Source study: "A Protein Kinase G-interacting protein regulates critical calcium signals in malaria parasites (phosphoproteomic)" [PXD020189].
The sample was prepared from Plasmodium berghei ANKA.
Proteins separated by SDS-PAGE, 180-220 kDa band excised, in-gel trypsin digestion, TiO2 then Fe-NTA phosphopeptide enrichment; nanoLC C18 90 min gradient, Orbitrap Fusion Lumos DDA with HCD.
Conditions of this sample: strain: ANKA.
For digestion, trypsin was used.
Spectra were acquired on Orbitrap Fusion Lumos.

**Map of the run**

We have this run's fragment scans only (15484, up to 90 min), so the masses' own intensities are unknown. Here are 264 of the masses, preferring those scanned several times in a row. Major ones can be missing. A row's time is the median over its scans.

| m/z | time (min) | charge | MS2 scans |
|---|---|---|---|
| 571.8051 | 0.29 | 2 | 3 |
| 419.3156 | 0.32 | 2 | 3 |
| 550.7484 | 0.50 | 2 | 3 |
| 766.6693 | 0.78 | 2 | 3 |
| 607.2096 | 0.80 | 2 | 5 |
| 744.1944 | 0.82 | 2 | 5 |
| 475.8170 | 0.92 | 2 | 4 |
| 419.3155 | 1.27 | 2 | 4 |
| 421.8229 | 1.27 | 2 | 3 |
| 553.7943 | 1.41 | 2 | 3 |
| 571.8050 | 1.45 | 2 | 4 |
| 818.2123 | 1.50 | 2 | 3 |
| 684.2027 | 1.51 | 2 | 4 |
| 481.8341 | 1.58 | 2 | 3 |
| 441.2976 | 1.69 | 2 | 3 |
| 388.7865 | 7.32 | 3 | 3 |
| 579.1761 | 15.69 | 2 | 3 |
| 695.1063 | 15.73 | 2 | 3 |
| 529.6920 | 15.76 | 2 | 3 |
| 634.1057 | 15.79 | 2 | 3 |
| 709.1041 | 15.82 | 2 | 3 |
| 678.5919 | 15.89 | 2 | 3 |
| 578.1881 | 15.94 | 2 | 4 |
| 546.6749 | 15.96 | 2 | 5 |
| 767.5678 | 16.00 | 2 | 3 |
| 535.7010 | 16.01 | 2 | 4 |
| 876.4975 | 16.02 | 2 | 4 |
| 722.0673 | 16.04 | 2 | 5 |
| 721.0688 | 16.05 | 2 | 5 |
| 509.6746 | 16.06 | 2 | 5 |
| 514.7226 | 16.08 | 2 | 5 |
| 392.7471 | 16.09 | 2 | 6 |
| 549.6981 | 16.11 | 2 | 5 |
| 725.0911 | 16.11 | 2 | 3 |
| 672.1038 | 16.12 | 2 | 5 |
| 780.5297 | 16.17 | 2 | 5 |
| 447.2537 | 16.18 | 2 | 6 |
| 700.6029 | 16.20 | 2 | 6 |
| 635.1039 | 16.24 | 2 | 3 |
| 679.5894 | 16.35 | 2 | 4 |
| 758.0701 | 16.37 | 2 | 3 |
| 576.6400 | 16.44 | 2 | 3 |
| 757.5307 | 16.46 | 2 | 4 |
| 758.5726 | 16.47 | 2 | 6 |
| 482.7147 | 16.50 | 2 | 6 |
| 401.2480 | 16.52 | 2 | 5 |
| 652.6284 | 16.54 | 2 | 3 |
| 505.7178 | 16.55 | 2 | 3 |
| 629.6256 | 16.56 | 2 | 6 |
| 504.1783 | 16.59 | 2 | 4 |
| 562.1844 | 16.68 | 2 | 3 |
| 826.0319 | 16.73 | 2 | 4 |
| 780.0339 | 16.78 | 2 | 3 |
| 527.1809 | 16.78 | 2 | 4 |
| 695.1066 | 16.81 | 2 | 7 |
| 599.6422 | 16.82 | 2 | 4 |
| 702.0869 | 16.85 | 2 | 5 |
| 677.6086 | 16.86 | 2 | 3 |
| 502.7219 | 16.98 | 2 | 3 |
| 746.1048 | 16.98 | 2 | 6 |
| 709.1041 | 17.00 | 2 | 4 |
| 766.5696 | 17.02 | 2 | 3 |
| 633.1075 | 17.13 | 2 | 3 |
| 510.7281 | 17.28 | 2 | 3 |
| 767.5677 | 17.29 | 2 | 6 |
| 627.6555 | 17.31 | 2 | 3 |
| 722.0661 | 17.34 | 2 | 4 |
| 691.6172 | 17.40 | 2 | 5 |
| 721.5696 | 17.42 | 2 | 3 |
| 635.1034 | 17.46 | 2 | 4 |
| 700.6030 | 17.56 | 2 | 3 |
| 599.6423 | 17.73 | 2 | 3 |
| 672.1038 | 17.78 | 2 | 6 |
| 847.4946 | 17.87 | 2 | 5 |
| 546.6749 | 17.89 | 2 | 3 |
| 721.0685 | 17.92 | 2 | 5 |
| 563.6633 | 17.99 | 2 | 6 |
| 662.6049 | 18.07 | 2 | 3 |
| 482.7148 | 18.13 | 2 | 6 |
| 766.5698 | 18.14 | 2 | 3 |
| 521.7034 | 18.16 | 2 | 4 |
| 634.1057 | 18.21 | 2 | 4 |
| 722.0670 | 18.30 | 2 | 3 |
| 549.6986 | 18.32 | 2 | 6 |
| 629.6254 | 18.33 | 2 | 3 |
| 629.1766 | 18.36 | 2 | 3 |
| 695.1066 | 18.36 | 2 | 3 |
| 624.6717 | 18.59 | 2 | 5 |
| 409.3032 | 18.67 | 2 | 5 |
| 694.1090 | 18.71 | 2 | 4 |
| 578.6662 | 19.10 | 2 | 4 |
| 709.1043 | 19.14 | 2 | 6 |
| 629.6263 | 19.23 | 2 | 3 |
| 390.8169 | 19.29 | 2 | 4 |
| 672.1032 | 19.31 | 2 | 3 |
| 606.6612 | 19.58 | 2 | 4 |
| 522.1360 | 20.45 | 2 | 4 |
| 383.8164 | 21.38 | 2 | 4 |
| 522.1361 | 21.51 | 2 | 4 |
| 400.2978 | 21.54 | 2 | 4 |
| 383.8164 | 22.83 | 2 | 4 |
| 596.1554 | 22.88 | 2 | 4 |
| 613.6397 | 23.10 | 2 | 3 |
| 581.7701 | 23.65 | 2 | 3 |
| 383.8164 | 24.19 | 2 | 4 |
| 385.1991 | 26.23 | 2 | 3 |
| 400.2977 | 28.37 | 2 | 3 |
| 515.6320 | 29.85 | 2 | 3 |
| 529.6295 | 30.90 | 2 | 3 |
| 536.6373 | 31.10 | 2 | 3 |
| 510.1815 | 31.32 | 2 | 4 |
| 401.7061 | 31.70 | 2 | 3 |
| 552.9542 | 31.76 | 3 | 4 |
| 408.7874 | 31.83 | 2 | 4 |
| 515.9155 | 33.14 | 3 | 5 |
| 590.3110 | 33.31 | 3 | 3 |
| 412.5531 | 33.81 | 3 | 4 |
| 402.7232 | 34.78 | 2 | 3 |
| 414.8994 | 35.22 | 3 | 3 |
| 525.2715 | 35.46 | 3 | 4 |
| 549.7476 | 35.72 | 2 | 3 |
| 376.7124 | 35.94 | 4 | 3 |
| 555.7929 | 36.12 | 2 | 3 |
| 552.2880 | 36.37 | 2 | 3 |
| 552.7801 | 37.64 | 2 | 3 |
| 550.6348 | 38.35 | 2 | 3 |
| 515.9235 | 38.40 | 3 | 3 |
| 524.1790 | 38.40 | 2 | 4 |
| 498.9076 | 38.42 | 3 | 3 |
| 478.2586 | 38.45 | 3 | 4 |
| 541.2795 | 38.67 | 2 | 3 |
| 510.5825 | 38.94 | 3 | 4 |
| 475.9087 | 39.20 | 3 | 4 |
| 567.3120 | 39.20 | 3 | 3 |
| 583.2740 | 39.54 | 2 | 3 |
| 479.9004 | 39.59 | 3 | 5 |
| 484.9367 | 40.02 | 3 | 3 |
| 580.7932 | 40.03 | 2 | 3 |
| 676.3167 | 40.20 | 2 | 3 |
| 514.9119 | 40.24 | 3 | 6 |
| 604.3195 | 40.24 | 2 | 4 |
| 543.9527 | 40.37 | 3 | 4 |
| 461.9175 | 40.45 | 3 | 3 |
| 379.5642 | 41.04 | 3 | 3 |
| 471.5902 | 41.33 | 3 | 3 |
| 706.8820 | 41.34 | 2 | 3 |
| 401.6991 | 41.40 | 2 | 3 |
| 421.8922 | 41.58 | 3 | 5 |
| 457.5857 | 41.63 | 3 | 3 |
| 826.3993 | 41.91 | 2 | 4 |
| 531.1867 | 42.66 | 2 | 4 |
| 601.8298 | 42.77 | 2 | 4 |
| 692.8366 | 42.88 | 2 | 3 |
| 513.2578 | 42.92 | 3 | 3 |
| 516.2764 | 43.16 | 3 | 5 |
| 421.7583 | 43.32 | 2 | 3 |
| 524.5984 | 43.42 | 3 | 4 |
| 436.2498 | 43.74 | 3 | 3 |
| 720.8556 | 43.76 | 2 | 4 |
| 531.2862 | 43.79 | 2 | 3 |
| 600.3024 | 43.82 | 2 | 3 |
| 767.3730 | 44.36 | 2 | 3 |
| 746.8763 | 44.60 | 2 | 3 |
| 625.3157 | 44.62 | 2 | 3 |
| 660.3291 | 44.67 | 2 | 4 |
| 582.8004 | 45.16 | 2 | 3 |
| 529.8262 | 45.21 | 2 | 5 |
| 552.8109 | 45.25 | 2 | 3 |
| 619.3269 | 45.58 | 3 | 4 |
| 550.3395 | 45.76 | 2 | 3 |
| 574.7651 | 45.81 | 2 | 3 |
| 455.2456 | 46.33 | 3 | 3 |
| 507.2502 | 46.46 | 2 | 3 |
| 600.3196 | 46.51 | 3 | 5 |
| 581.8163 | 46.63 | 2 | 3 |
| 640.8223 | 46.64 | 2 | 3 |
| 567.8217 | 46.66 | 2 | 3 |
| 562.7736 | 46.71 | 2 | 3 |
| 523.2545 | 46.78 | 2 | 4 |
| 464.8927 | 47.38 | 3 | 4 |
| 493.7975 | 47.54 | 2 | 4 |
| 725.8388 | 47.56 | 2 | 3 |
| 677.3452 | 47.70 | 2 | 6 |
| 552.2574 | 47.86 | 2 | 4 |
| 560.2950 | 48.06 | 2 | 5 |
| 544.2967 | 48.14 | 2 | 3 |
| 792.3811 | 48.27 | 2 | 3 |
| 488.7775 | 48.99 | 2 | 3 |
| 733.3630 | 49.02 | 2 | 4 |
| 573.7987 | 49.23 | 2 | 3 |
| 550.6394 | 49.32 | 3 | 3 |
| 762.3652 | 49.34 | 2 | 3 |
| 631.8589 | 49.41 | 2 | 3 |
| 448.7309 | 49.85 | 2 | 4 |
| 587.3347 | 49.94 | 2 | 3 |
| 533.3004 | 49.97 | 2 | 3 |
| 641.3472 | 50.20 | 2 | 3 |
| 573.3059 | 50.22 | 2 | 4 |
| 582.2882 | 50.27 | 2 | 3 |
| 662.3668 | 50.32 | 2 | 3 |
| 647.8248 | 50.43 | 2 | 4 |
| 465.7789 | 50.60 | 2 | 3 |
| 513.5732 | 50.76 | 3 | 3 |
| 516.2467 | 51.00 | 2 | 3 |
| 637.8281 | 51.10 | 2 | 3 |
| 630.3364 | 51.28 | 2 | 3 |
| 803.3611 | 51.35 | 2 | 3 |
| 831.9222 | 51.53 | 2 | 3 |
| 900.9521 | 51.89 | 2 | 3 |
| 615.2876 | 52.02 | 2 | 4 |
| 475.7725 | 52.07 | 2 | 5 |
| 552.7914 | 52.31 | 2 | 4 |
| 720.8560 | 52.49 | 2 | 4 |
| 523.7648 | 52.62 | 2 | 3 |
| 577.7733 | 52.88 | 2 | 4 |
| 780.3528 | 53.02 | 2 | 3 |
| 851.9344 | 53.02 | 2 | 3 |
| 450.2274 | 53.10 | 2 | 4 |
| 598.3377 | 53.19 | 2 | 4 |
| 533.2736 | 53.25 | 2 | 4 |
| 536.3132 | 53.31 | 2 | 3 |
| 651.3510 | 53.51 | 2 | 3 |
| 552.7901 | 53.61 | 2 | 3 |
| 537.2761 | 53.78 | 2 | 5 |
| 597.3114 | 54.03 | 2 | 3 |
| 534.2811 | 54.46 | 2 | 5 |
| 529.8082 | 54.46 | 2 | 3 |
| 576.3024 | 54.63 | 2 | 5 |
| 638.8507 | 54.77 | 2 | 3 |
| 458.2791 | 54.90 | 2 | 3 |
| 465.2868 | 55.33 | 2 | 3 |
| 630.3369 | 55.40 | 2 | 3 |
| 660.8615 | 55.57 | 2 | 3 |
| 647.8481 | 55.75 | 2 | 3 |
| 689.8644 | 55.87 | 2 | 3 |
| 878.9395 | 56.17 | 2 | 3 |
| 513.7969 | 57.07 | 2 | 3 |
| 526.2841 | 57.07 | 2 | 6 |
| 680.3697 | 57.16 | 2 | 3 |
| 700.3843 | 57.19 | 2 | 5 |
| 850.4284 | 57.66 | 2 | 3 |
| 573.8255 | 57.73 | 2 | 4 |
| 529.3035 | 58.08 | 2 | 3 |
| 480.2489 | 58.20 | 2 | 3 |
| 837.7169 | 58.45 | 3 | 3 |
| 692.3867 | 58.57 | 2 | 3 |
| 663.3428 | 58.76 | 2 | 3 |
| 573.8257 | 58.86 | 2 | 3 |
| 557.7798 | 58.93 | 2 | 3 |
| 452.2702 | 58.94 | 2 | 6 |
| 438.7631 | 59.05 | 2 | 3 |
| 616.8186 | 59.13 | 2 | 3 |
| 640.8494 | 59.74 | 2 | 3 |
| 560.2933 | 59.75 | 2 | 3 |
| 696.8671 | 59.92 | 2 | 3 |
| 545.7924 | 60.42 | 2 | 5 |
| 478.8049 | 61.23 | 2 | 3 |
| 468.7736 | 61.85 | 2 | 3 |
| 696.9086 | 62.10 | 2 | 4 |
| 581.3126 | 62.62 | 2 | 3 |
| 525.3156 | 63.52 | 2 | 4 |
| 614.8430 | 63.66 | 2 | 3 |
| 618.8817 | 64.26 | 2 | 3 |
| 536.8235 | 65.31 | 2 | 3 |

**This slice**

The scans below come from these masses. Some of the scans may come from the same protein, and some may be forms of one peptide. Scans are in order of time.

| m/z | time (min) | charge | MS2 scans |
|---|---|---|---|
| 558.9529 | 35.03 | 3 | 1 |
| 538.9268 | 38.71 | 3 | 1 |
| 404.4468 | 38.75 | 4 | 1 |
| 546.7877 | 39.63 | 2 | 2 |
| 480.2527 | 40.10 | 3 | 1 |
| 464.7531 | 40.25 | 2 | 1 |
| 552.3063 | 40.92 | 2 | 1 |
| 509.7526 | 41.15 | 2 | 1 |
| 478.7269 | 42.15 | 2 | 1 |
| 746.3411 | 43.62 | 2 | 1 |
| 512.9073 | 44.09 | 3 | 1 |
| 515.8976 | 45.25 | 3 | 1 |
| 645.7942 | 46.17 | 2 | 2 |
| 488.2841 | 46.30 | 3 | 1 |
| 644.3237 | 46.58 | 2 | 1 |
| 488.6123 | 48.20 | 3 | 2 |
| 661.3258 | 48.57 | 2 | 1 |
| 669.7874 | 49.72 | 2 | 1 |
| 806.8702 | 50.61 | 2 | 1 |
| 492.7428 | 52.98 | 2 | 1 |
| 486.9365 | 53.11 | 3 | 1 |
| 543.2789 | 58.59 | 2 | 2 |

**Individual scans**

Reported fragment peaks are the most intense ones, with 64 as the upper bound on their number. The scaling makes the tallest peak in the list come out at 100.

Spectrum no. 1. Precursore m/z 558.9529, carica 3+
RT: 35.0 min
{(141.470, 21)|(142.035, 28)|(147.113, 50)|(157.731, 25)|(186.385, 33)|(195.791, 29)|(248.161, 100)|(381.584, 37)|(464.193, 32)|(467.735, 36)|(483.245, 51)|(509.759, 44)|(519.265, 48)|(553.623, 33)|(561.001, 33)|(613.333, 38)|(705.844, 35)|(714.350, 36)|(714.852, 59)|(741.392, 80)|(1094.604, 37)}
Explained peaks:
y1: 147.11
y2: 248.16
y8++: 467.74
b5: 613.33
b6: 741.39
b8++: 483.25
b12++: 714.35
b9-H2O++: 509.76
b12-NH3++: 705.84
b12++ isotope: 714.85
Candidate peptides:
#1 DREIVQHSAIYDTK [good, 90%]

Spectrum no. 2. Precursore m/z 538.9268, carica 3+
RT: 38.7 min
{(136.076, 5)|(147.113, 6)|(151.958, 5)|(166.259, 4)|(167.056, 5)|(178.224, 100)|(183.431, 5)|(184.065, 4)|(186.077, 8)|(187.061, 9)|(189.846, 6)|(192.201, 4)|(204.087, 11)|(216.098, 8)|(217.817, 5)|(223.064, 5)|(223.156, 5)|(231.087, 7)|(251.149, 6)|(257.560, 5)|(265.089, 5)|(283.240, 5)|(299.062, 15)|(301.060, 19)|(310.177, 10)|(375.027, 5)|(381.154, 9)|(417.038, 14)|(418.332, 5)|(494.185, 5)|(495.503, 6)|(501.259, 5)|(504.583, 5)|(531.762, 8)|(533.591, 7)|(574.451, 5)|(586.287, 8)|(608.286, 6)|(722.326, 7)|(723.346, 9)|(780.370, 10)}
Explained peaks:
y1: 147.11
y2: 310.18
y4: 586.29
y5: 723.35
y6: 780.37
b3: 381.15
b5: 608.29
b6: 722.33
a2: 216.10
Imm-Y: 136.08
Candidate peptides:
#1 NEHINNIGHFEYK [firm, 99%]

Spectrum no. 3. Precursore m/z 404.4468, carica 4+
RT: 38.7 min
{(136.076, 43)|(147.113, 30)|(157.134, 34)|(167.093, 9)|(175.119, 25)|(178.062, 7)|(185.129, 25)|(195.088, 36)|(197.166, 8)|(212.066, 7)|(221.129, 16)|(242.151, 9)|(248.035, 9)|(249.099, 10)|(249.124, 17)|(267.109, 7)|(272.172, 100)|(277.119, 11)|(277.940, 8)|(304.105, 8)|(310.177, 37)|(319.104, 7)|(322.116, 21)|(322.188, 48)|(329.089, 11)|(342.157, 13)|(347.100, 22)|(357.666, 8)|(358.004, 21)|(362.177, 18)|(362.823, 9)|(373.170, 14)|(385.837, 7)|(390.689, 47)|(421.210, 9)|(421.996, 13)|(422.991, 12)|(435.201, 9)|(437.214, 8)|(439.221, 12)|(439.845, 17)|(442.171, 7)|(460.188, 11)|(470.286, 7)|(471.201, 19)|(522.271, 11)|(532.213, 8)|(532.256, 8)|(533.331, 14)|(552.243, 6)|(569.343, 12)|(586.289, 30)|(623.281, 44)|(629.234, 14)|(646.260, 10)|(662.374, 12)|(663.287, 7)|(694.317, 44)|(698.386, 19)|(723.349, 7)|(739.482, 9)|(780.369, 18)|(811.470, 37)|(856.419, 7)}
The same neutral mass as scan 2, in a different charge state and at about the same time. Recurring here: that scan's y1, y2, y4, y5 and y6.
Explained peaks:
y1: 147.11
y2: 310.18
y3: 439.22
y4: 586.29
y5: 723.35
y5++: 362.18
y6: 780.37
y6++: 390.69
y3-H2O: 421.21
internal GHF: 342.16
internal GHFE: 471.20
Imm-Y: 136.08
Candidate peptides:
#1 NEHINNIGHFEYK [firm, 99%]
Probably co-isolated: LAADDFR (2+), giving y1 175.12, b2 185.13, y2 322.19, y3 437.21, y4 552.24, y5 623.28, y6 694.32

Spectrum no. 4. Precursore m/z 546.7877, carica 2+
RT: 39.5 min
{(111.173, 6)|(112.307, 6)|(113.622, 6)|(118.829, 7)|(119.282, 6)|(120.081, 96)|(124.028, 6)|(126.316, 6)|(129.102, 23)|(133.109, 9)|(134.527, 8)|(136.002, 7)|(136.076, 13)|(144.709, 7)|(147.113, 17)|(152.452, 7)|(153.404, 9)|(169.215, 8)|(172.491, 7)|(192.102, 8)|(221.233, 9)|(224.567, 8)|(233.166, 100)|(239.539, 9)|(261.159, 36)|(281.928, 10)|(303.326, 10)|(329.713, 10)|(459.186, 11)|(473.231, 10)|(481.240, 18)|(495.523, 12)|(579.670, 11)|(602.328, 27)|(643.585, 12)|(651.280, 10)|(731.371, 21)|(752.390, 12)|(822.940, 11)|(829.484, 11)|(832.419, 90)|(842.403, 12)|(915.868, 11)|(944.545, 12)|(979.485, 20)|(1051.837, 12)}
Explained peaks:
y1: 147.11
y5: 602.33
y6: 731.37
y8: 979.49
b2: 261.16
b7: 832.42
y1-H2O: 129.10
y8-H2O++: 481.24
a2: 233.17
internal TENN: 459.19
Imm-F: 120.08
Candidate peptides:
#1 LFTENNINK [firm, 99%]

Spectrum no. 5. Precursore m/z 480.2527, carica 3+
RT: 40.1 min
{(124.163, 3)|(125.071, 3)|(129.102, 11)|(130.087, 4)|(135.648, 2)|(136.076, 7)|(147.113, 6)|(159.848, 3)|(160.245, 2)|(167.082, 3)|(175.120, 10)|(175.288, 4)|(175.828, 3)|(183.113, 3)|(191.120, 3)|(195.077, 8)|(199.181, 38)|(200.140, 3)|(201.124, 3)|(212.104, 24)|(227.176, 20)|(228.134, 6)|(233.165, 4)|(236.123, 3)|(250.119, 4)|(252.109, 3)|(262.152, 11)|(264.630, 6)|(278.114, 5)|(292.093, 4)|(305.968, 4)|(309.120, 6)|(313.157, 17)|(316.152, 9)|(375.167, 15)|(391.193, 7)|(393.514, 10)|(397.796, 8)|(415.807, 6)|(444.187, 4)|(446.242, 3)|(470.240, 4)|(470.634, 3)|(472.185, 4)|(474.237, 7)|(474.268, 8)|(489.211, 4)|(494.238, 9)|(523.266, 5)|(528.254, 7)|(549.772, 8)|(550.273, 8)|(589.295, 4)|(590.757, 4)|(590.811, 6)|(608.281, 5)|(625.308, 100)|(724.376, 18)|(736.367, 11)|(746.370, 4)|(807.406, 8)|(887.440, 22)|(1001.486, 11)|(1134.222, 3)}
Explained peaks:
y1: 175.12
y2: 262.15
y3: 391.19
y4: 528.25
y4++: 264.63
y5: 625.31
y5++: 313.16
y6: 724.38
y7: 887.44
y8: 1001.49
y9++: 549.77
b2: 227.18
y5-NH3: 608.28
a2: 199.18
internal LN-CO: 200.14
internal NP: 212.10
internal LN: 228.13
internal NY-CO: 250.12
internal NY: 278.11
internal PNY: 375.17
internal PNYV: 474.24
internal NPNY: 489.21
Imm-Y: 136.08
y9++ isotope: 550.27
Candidate peptides:
#1 ILNPNYVPHESR [firm, 99%]
Probably co-isolated: HNLEHAFDVAER (3+), giving b2 252.11, y4 474.27, b4 494.24, y5 589.30, y6 736.37, y7 807.41

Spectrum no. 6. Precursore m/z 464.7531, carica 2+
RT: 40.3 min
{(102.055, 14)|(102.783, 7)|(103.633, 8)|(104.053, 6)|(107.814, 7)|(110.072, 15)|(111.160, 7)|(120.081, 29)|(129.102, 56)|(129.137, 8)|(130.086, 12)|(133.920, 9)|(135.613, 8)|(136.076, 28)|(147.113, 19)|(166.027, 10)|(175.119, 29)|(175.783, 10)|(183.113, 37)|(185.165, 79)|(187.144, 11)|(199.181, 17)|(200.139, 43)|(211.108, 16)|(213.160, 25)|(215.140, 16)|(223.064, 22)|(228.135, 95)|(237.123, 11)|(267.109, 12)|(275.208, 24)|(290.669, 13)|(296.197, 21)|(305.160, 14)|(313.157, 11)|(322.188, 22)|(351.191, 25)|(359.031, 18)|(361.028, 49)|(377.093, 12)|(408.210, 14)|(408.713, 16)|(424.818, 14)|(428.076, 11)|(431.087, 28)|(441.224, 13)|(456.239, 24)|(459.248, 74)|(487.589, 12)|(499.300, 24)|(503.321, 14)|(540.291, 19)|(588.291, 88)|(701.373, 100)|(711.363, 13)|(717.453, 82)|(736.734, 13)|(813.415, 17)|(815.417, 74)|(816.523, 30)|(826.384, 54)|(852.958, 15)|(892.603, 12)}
Explained peaks:
y1: 175.12
y2: 322.19
y3: 459.25
y4: 588.29
y5: 701.37
y5++: 351.19
y6: 815.42
y6++: 408.21
b2: 228.14
y2-NH3: 305.16
b2-NH3: 211.11
a2: 200.14
precursor-NH3++: 456.24
internal EH: 267.11
Imm-E: 102.06
Imm-H: 110.07
Imm-F: 120.08
Candidate peptides:
#1 LNIEHFR [firm, 98%]

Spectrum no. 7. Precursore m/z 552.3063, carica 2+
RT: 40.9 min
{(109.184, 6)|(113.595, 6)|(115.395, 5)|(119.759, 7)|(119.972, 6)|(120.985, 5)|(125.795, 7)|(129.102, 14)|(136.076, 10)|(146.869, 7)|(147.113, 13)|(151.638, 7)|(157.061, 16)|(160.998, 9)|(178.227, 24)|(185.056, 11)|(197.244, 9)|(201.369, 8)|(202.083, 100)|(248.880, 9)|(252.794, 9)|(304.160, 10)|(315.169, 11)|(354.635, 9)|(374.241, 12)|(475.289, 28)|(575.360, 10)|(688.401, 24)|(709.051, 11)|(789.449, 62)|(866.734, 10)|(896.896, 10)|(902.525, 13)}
Explained peaks:
y1: 147.11
y3: 374.24
y4: 475.29
y6: 688.40
y7: 789.45
y8: 902.53
b2: 202.08
b3: 315.17
y1-H2O: 129.10
b2-NH3: 185.06
Candidate peptides:
#1 SNITNVTNIK [firm, 99%]

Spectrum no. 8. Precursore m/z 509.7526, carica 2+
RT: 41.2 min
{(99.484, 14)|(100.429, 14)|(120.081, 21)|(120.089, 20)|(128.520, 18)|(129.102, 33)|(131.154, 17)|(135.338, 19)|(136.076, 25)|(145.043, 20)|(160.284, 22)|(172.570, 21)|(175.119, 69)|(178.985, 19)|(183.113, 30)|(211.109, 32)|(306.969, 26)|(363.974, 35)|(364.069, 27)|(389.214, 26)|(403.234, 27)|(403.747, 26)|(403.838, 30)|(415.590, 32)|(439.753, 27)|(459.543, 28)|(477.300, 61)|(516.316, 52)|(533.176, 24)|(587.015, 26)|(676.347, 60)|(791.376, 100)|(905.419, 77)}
Explained peaks:
y1: 175.12
y3: 403.23
y4: 516.32
y5: 676.35
y6: 791.38
y7: 905.42
b2-NH3: 211.11
Candidate peptides:
#1 INDC[Carbamidomethyl]IIDR [firm, 99%]

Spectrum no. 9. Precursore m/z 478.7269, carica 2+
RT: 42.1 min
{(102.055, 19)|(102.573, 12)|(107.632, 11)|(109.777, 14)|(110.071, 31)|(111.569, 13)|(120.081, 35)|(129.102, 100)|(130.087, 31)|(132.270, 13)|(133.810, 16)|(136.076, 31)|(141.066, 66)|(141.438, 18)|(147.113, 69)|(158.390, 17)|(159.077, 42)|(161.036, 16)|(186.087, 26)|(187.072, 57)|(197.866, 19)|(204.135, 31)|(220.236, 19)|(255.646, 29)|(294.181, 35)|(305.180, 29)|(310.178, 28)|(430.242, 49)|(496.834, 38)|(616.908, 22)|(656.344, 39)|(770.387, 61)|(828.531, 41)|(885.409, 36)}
Explained peaks:
y1: 147.11
y2: 294.18
y5: 656.34
y6: 770.39
y7: 885.41
b2: 187.07
y1-H2O: 129.10
y1-NH3: 130.09
a2: 159.08
Imm-F: 120.08
Candidate peptides:
#1 ADNNTFFK [firm, 99%]

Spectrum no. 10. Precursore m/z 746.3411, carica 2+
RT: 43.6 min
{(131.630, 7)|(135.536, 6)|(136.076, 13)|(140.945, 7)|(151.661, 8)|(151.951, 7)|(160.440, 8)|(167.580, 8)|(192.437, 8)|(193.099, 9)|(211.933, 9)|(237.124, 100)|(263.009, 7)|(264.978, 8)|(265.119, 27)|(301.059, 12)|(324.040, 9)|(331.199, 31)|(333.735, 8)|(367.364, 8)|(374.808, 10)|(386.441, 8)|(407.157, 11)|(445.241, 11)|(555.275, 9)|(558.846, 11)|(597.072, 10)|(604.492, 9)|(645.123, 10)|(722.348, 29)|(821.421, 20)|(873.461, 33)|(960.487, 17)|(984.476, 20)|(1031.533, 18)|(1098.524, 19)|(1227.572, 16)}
Explained peaks:
y3: 331.20
y4: 445.24
y6: 722.35
y7: 821.42
y8: 984.48
y9: 1098.52
y10: 1227.57
b2: 265.12
a2: 237.12
internal YEN: 407.16
Imm-Y: 136.08
Candidate peptides:
#1 TYENYVNYNPSK [firm, 99%]

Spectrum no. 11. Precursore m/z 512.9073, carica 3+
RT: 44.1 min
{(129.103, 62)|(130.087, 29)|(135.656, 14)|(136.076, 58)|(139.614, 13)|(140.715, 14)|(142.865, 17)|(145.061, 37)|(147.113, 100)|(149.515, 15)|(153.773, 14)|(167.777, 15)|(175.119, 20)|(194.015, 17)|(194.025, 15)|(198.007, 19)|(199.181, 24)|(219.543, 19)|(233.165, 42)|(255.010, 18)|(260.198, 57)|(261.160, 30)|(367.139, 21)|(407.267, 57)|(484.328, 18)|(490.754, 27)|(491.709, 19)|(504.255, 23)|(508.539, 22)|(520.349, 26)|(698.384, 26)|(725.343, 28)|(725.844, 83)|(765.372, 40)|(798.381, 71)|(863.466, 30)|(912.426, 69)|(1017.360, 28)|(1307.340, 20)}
Explained peaks:
y1: 147.11
y2: 260.20
y3: 407.27
y4: 520.35
y7: 863.47
y12++: 725.34
b2: 145.06
b9: 1017.36
y1-H2O: 129.10
y1-NH3: 130.09
internal NDH: 367.14
Imm-Y: 136.08
Candidate peptides:
#1 SGNDHYNNDIFIK [firm, 99%]

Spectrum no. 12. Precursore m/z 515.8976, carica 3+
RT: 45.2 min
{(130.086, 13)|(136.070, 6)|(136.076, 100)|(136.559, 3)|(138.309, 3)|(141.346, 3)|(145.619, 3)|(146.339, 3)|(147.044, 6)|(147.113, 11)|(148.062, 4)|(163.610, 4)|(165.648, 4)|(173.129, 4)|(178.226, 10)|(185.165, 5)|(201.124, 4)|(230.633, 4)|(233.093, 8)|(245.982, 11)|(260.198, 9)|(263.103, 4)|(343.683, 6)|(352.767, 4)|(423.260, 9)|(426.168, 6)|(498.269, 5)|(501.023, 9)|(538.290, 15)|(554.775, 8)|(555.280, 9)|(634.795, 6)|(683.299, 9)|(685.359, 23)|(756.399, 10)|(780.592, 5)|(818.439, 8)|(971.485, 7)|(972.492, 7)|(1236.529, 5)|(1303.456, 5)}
Explained peaks:
y1: 147.11
y2: 260.20
y3: 423.26
y4: 538.29
y5: 685.36
y6: 756.40
y8: 971.49
y9++: 554.78
y10++: 634.80
y1-NH3: 130.09
y11-NH3++: 683.30
internal FD: 263.10
internal FDY: 426.17
Imm-Y: 136.08
y9++ isotope: 555.28
y8 isotope: 972.49
Candidate peptides:
#1 YNC[Carbamidomethyl]HNTAFDYIK [firm, 99%]

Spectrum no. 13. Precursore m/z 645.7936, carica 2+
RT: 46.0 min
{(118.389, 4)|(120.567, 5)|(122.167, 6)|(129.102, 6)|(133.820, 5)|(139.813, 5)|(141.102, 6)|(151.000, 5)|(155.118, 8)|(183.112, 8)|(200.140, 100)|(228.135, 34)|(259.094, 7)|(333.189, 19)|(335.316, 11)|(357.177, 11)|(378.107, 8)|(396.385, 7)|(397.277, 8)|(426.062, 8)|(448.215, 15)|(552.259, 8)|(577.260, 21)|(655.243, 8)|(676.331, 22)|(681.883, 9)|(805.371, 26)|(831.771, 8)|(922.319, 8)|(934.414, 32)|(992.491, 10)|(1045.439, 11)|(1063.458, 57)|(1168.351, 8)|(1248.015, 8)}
Explained peaks:
y3: 333.19
y4: 448.22
y5: 577.26
y6: 676.33
y7: 805.37
y8: 934.41
y9: 1063.46
b2: 228.14
b3: 357.18
y9-H2O: 1045.44
a2: 200.14
internal EE: 259.09
Candidate peptides:
#1 NIEEEVEDASR [firm, 99%]

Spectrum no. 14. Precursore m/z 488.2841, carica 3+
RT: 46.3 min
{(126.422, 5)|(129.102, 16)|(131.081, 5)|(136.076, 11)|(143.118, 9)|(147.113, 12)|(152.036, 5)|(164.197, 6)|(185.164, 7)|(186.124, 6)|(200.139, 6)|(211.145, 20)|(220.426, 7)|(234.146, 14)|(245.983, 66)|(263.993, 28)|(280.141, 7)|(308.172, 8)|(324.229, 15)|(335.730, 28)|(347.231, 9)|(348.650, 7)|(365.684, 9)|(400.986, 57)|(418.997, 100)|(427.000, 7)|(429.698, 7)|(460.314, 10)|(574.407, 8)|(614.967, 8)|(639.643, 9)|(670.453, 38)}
Explained peaks:
y1: 147.11
y2: 234.15
y3: 347.23
y4: 460.31
y6: 670.45
y6++: 335.73
b3: 308.17
y1-H2O: 129.10
a2: 143.12
internal PLI: 324.23
Candidate peptides:
#1 GIHNVNGTPLIISK [good, 90%]

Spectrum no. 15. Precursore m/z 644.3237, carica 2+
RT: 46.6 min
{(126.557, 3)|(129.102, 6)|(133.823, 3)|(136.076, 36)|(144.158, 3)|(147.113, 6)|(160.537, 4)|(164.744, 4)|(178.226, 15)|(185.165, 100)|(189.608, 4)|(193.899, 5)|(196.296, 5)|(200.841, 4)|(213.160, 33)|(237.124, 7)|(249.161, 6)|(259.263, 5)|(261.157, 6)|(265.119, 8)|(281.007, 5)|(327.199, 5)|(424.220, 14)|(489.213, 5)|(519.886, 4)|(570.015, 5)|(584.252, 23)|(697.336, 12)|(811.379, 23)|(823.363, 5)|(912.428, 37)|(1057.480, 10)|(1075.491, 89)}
Explained peaks:
y1: 147.11
y2: 261.16
y3: 424.22
y4: 584.25
y5: 697.34
y6: 811.38
y7: 912.43
y8: 1075.49
b2: 213.16
y1-H2O: 129.10
y8-H2O: 1057.48
a2: 185.17
internal YT-CO: 237.12
internal YT: 265.12
internal TNLC[Carbamidomethyl]: 489.21
Imm-Y: 136.08
Candidate peptides:
#1 VIYTNLC[Carbamidomethyl]YNK [firm, 99%]

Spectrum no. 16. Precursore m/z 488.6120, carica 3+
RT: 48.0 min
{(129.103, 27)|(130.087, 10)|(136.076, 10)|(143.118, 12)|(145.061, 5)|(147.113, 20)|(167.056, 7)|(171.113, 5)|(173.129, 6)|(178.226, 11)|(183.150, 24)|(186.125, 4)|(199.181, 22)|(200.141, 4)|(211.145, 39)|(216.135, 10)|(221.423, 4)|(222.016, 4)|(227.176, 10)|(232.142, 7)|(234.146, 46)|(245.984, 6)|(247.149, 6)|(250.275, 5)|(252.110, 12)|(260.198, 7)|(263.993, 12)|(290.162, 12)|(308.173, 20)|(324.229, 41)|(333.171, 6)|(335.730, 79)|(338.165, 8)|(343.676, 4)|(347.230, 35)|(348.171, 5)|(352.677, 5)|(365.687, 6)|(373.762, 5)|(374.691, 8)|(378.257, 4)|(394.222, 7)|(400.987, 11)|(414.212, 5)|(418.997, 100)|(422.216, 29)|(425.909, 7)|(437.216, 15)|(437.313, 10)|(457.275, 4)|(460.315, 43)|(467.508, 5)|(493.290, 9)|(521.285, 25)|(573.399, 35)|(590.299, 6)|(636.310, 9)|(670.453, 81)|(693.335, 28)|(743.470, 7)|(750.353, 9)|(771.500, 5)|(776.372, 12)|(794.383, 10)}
Relative to scan 14, the neutral mass is about 0.98 Da heavier. Recurring here: that scan's b3, y1, y2, y3, y4, y6 and y6++.
Explained peaks:
y1: 147.11
y2: 234.15
y3: 347.23
y4: 460.32
y5: 573.40
y6: 670.45
y6++: 335.73
y7: 771.50
b2: 171.11
b3: 308.17
b4: 422.22
b5: 521.29
b6: 636.31
b7: 693.34
b8: 794.38
y1-H2O: 129.10
y1-NH3: 130.09
y2-H2O: 216.14
b3-H2O: 290.16
b7-H2O++: 338.17
b8-H2O: 776.37
b9-H2O++: 437.22
a2: 143.12
a4: 394.22
a5: 493.29
internal PL-CO: 183.15
internal LI-CO: 199.18
internal PL: 211.15
internal LI: 227.18
internal HN: 252.11
internal PLI: 324.23
internal PLII: 437.31
Candidate peptides:
#1 GIHNVN[Deamidated]GTPLIISK [firm, 99%]

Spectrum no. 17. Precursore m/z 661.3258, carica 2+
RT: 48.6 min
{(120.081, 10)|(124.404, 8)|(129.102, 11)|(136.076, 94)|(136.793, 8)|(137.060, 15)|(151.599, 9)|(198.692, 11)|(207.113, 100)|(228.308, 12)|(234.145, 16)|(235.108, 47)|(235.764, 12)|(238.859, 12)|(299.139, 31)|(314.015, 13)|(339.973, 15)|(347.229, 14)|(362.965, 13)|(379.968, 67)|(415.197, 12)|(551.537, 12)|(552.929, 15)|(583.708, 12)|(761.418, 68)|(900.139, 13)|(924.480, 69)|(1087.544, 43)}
Explained peaks:
y2: 234.15
y3: 347.23
y7: 761.42
y8: 924.48
y9: 1087.54
b2: 235.11
y1-H2O: 129.10
a2: 207.11
internal SNNV: 415.20
Imm-F: 120.08
Imm-Y: 136.08
Candidate peptides:
#1 SFYYSNNVISK [firm, 99%]

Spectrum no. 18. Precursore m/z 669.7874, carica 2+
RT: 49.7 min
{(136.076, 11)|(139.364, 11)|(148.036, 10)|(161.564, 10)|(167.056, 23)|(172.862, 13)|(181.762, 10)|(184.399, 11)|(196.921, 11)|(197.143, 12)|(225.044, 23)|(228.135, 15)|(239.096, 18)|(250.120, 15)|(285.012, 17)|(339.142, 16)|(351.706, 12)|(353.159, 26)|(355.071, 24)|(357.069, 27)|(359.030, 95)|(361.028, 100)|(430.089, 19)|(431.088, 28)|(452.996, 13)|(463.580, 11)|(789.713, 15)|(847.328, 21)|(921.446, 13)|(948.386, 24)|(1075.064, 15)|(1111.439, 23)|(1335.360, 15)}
Explained peaks:
y6: 847.33
y7: 948.39
y8: 1111.44
b2: 228.14
Imm-Y: 136.08
Candidate peptides:
#1 LNYTDC[Carbamidomethyl]YDFK [good, 90%]

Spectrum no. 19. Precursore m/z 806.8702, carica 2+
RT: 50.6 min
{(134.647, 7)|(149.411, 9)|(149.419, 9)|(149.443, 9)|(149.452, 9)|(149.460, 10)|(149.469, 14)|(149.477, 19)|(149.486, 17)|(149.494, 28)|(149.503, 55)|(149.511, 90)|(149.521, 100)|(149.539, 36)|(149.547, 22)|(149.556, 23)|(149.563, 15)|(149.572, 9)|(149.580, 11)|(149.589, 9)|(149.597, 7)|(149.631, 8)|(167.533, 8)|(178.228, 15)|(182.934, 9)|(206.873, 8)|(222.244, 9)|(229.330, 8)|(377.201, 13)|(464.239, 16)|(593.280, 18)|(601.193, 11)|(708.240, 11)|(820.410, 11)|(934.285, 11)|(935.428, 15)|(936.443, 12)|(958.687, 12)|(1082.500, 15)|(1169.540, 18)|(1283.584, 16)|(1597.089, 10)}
Explained peaks:
y3: 377.20
y4: 464.24
y5: 593.28
y7: 820.41
y8: 935.43
y9: 1082.50
y10: 1169.54
y11: 1283.58
Candidate peptides:
#1 ESLNSFDNLESTEK [firm, 99%]

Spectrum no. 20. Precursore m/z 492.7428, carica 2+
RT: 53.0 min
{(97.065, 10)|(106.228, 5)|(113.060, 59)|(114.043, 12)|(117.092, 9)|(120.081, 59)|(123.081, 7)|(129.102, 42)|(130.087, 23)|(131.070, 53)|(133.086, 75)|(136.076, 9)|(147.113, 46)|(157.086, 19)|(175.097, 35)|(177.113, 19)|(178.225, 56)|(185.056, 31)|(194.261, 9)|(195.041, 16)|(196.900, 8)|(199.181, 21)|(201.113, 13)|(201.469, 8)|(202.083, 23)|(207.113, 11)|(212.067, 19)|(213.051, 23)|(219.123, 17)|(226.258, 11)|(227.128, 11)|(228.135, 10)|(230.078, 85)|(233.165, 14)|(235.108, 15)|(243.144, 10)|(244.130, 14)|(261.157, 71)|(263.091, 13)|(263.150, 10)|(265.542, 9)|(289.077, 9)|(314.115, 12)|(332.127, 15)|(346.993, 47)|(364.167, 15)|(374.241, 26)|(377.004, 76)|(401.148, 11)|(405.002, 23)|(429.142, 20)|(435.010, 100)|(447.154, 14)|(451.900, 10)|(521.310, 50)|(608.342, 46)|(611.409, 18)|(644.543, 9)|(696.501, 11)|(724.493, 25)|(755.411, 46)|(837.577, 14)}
Explained peaks:
y1: 147.11
y2: 261.16
y3: 374.24
y4: 521.31
y5: 608.34
y6: 755.41
b2: 230.08
y1-H2O: 129.10
y1-NH3: 130.09
y2-H2O: 243.14
y2-NH3: 244.13
b2-H2O: 212.07
b2-NH3: 213.05
b4-NH3: 447.15
a2: 202.08
Imm-F: 120.08
Candidate peptides:
#1 DNFSFINK [firm, 99%]

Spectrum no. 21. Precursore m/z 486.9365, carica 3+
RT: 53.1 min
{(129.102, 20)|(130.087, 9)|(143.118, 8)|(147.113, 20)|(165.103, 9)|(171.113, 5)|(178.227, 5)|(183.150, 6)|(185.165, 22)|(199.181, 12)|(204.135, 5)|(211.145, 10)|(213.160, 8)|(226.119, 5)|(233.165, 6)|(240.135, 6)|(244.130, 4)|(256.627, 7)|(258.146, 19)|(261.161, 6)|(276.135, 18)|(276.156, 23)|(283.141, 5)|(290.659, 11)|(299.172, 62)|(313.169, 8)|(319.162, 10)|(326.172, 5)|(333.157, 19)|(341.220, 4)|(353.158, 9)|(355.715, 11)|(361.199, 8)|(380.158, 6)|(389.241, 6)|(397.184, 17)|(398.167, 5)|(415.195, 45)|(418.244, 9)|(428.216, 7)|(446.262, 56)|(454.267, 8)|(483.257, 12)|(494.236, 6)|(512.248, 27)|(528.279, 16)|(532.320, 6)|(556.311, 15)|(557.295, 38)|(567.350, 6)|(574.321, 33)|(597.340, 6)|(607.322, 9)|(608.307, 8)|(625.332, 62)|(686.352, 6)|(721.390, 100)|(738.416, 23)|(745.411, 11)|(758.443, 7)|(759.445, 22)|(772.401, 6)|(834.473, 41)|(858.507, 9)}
Explained peaks:
y1: 147.11
y2: 276.16
y3: 389.24
y4: 446.26
y5: 574.32
y6: 721.39
y6++: 361.20
y7: 834.47
b4: 415.20
b5: 512.25
b5++: 256.63
b6: 625.33
b6++: 313.17
b7: 738.42
y1-H2O: 129.10
y1-NH3: 130.09
y2-H2O: 258.15
y5-H2O: 556.31
y5-NH3: 557.30
b3-NH3: 283.14
b4-H2O: 397.18
b4-NH3: 398.17
b5-H2O: 494.24
b6-H2O: 607.32
b6-NH3: 608.31
a6: 597.34
internal GI-CO: 143.12
internal GI: 171.11
internal PL-CO: 183.15
internal PL: 211.15
internal LF-CO: 233.17
internal KD: 244.13
internal LF: 261.16
internal FQ: 276.14
internal QGI: 299.17
internal DPL: 326.17
internal FQG: 333.16
internal QGIE: 428.22
internal KDPL: 454.27
Candidate peptides:
#1 GNKDPLLFQGIEK [firm, 99%]

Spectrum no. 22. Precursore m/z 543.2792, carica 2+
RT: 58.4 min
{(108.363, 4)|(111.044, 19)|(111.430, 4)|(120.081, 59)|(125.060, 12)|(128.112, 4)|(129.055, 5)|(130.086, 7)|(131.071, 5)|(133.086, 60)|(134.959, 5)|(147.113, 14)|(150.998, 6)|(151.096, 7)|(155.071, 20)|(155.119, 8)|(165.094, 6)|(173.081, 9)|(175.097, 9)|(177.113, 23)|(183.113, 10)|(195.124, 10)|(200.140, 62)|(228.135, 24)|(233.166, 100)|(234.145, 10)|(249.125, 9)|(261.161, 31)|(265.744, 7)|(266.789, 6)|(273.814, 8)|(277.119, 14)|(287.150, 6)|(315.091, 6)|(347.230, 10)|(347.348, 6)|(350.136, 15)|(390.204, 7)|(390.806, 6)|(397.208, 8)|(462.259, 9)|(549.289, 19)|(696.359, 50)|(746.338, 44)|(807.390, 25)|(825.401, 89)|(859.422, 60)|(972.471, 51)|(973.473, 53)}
Explained peaks:
y1: 147.11
y3: 347.23
y4: 462.26
y5: 549.29
y6: 696.36
y7: 825.40
y8: 972.47
b2: 261.16
b3: 390.20
y1-NH3: 130.09
y7-H2O: 807.39
a2: 233.17
internal FE-CO: 249.13
internal FE: 277.12
internal FSD: 350.14
Imm-F: 120.08
y8 isotope: 973.47
Candidate peptides:
#1 IFEFSDSIK [firm, 99%]

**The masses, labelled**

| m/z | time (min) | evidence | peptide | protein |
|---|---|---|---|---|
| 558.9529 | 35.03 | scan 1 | DREIVQHSAIYDTK | Inner centromere protein ARK-binding domain-containing protein (A0A509AQF6) |
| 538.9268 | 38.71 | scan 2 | NEHINNIGHFEYK | Inner centromere protein ARK-binding domain-containing protein (A0A509AQF6) |
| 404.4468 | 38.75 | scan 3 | NEHINNIGHFEYK | Inner centromere protein ARK-binding domain-containing protein (A0A509AQF6) |
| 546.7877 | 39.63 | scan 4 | LFTENNINK | NTF2 domain-containing protein (A0A509AKT3) |
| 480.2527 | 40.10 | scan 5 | ILNPNYVPHESR | Inner centromere protein ARK-binding domain-containing protein (A0A509AQF6) |
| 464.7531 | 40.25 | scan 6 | LNIEHFR | NTF2 domain-containing protein (A0A509AKT3) |
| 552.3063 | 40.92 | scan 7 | SNITNVTNIK | Inner centromere protein ARK-binding domain-containing protein (A0A509AQF6) |
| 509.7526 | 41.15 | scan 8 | INDC[Carbamidomethyl]IIDR | NTF2 domain-containing protein (A0A509AKT3) |
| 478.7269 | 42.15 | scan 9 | ADNNTFFK | NTF2 domain-containing protein (A0A509AKT3) |
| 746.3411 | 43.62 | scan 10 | TYENYVNYNPSK | NTF2 domain-containing protein (A0A509AKT3) |
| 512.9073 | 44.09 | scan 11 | SGNDHYNNDIFIK | Inner centromere protein ARK-binding domain-containing protein (A0A509AQF6) |
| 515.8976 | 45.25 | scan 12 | YNC[Carbamidomethyl]HNTAFDYIK | Inner centromere protein ARK-binding domain-containing protein (A0A509AQF6) |
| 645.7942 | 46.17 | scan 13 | NIEEEVEDASR | NTF2 domain-containing protein (A0A509AKT3) |
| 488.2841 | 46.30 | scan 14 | GIHNVNGTPLIISK | NTF2 domain-containing protein (A0A509AKT3) |
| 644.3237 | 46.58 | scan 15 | VIYTNLC[Carbamidomethyl]YNK | Inner centromere protein ARK-binding domain-containing protein (A0A509AQF6) |
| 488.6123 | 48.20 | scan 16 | GIHNVN[Deamidated]GTPLIISK | NTF2 domain-containing protein (A0A509AKT3) |
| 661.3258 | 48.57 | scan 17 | SFYYSNNVISK | Inner centromere protein ARK-binding domain-containing protein (A0A509AQF6) |
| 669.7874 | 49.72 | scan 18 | LNYTDC[Carbamidomethyl]YDFK | Inner centromere protein ARK-binding domain-containing protein (A0A509AQF6) |
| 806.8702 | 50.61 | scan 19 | ESLNSFDNLESTEK | Inner centromere protein ARK-binding domain-containing protein (A0A509AQF6) |
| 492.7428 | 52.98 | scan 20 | DNFSFINK | Inner centromere protein ARK-binding domain-containing protein (A0A509AQF6) |
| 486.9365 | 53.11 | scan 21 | GNKDPLLFQGIEK | NTF2 domain-containing protein (A0A509AKT3) |
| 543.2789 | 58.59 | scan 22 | IFEFSDSIK | Inner centromere protein ARK-binding domain-containing protein (A0A509AQF6) |

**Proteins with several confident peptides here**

- Scans 1, 2, 3, 5, 7, 11, 12, 15, 17, 18, 19, 20 and 22: 12 peptides of Inner centromere protein ARK-binding domain-containing protein (PBANKA_1343200, A0A509AQF6). These scans cover residues 1080-1091, 1103-1110, 1184-1196, 1214-1223, 1253-1266, 1323-1336, 1342-1351, 1505-1514, 1652-1662, 1696-1707, 1801-1809 and 2048-2060 of its 2305 residues.
- Scans 4, 6, 8, 9, 10, 13, 14, 16 and 21: 8 peptides of NTF2 domain-containing protein (PBANKA_1019700, A0A509AKT3). These scans cover residues 222-233, 510-520, 532-539, 672-685, 700-712, 786-794, 1035-1042 and 1109-1115 of its 1176 residues.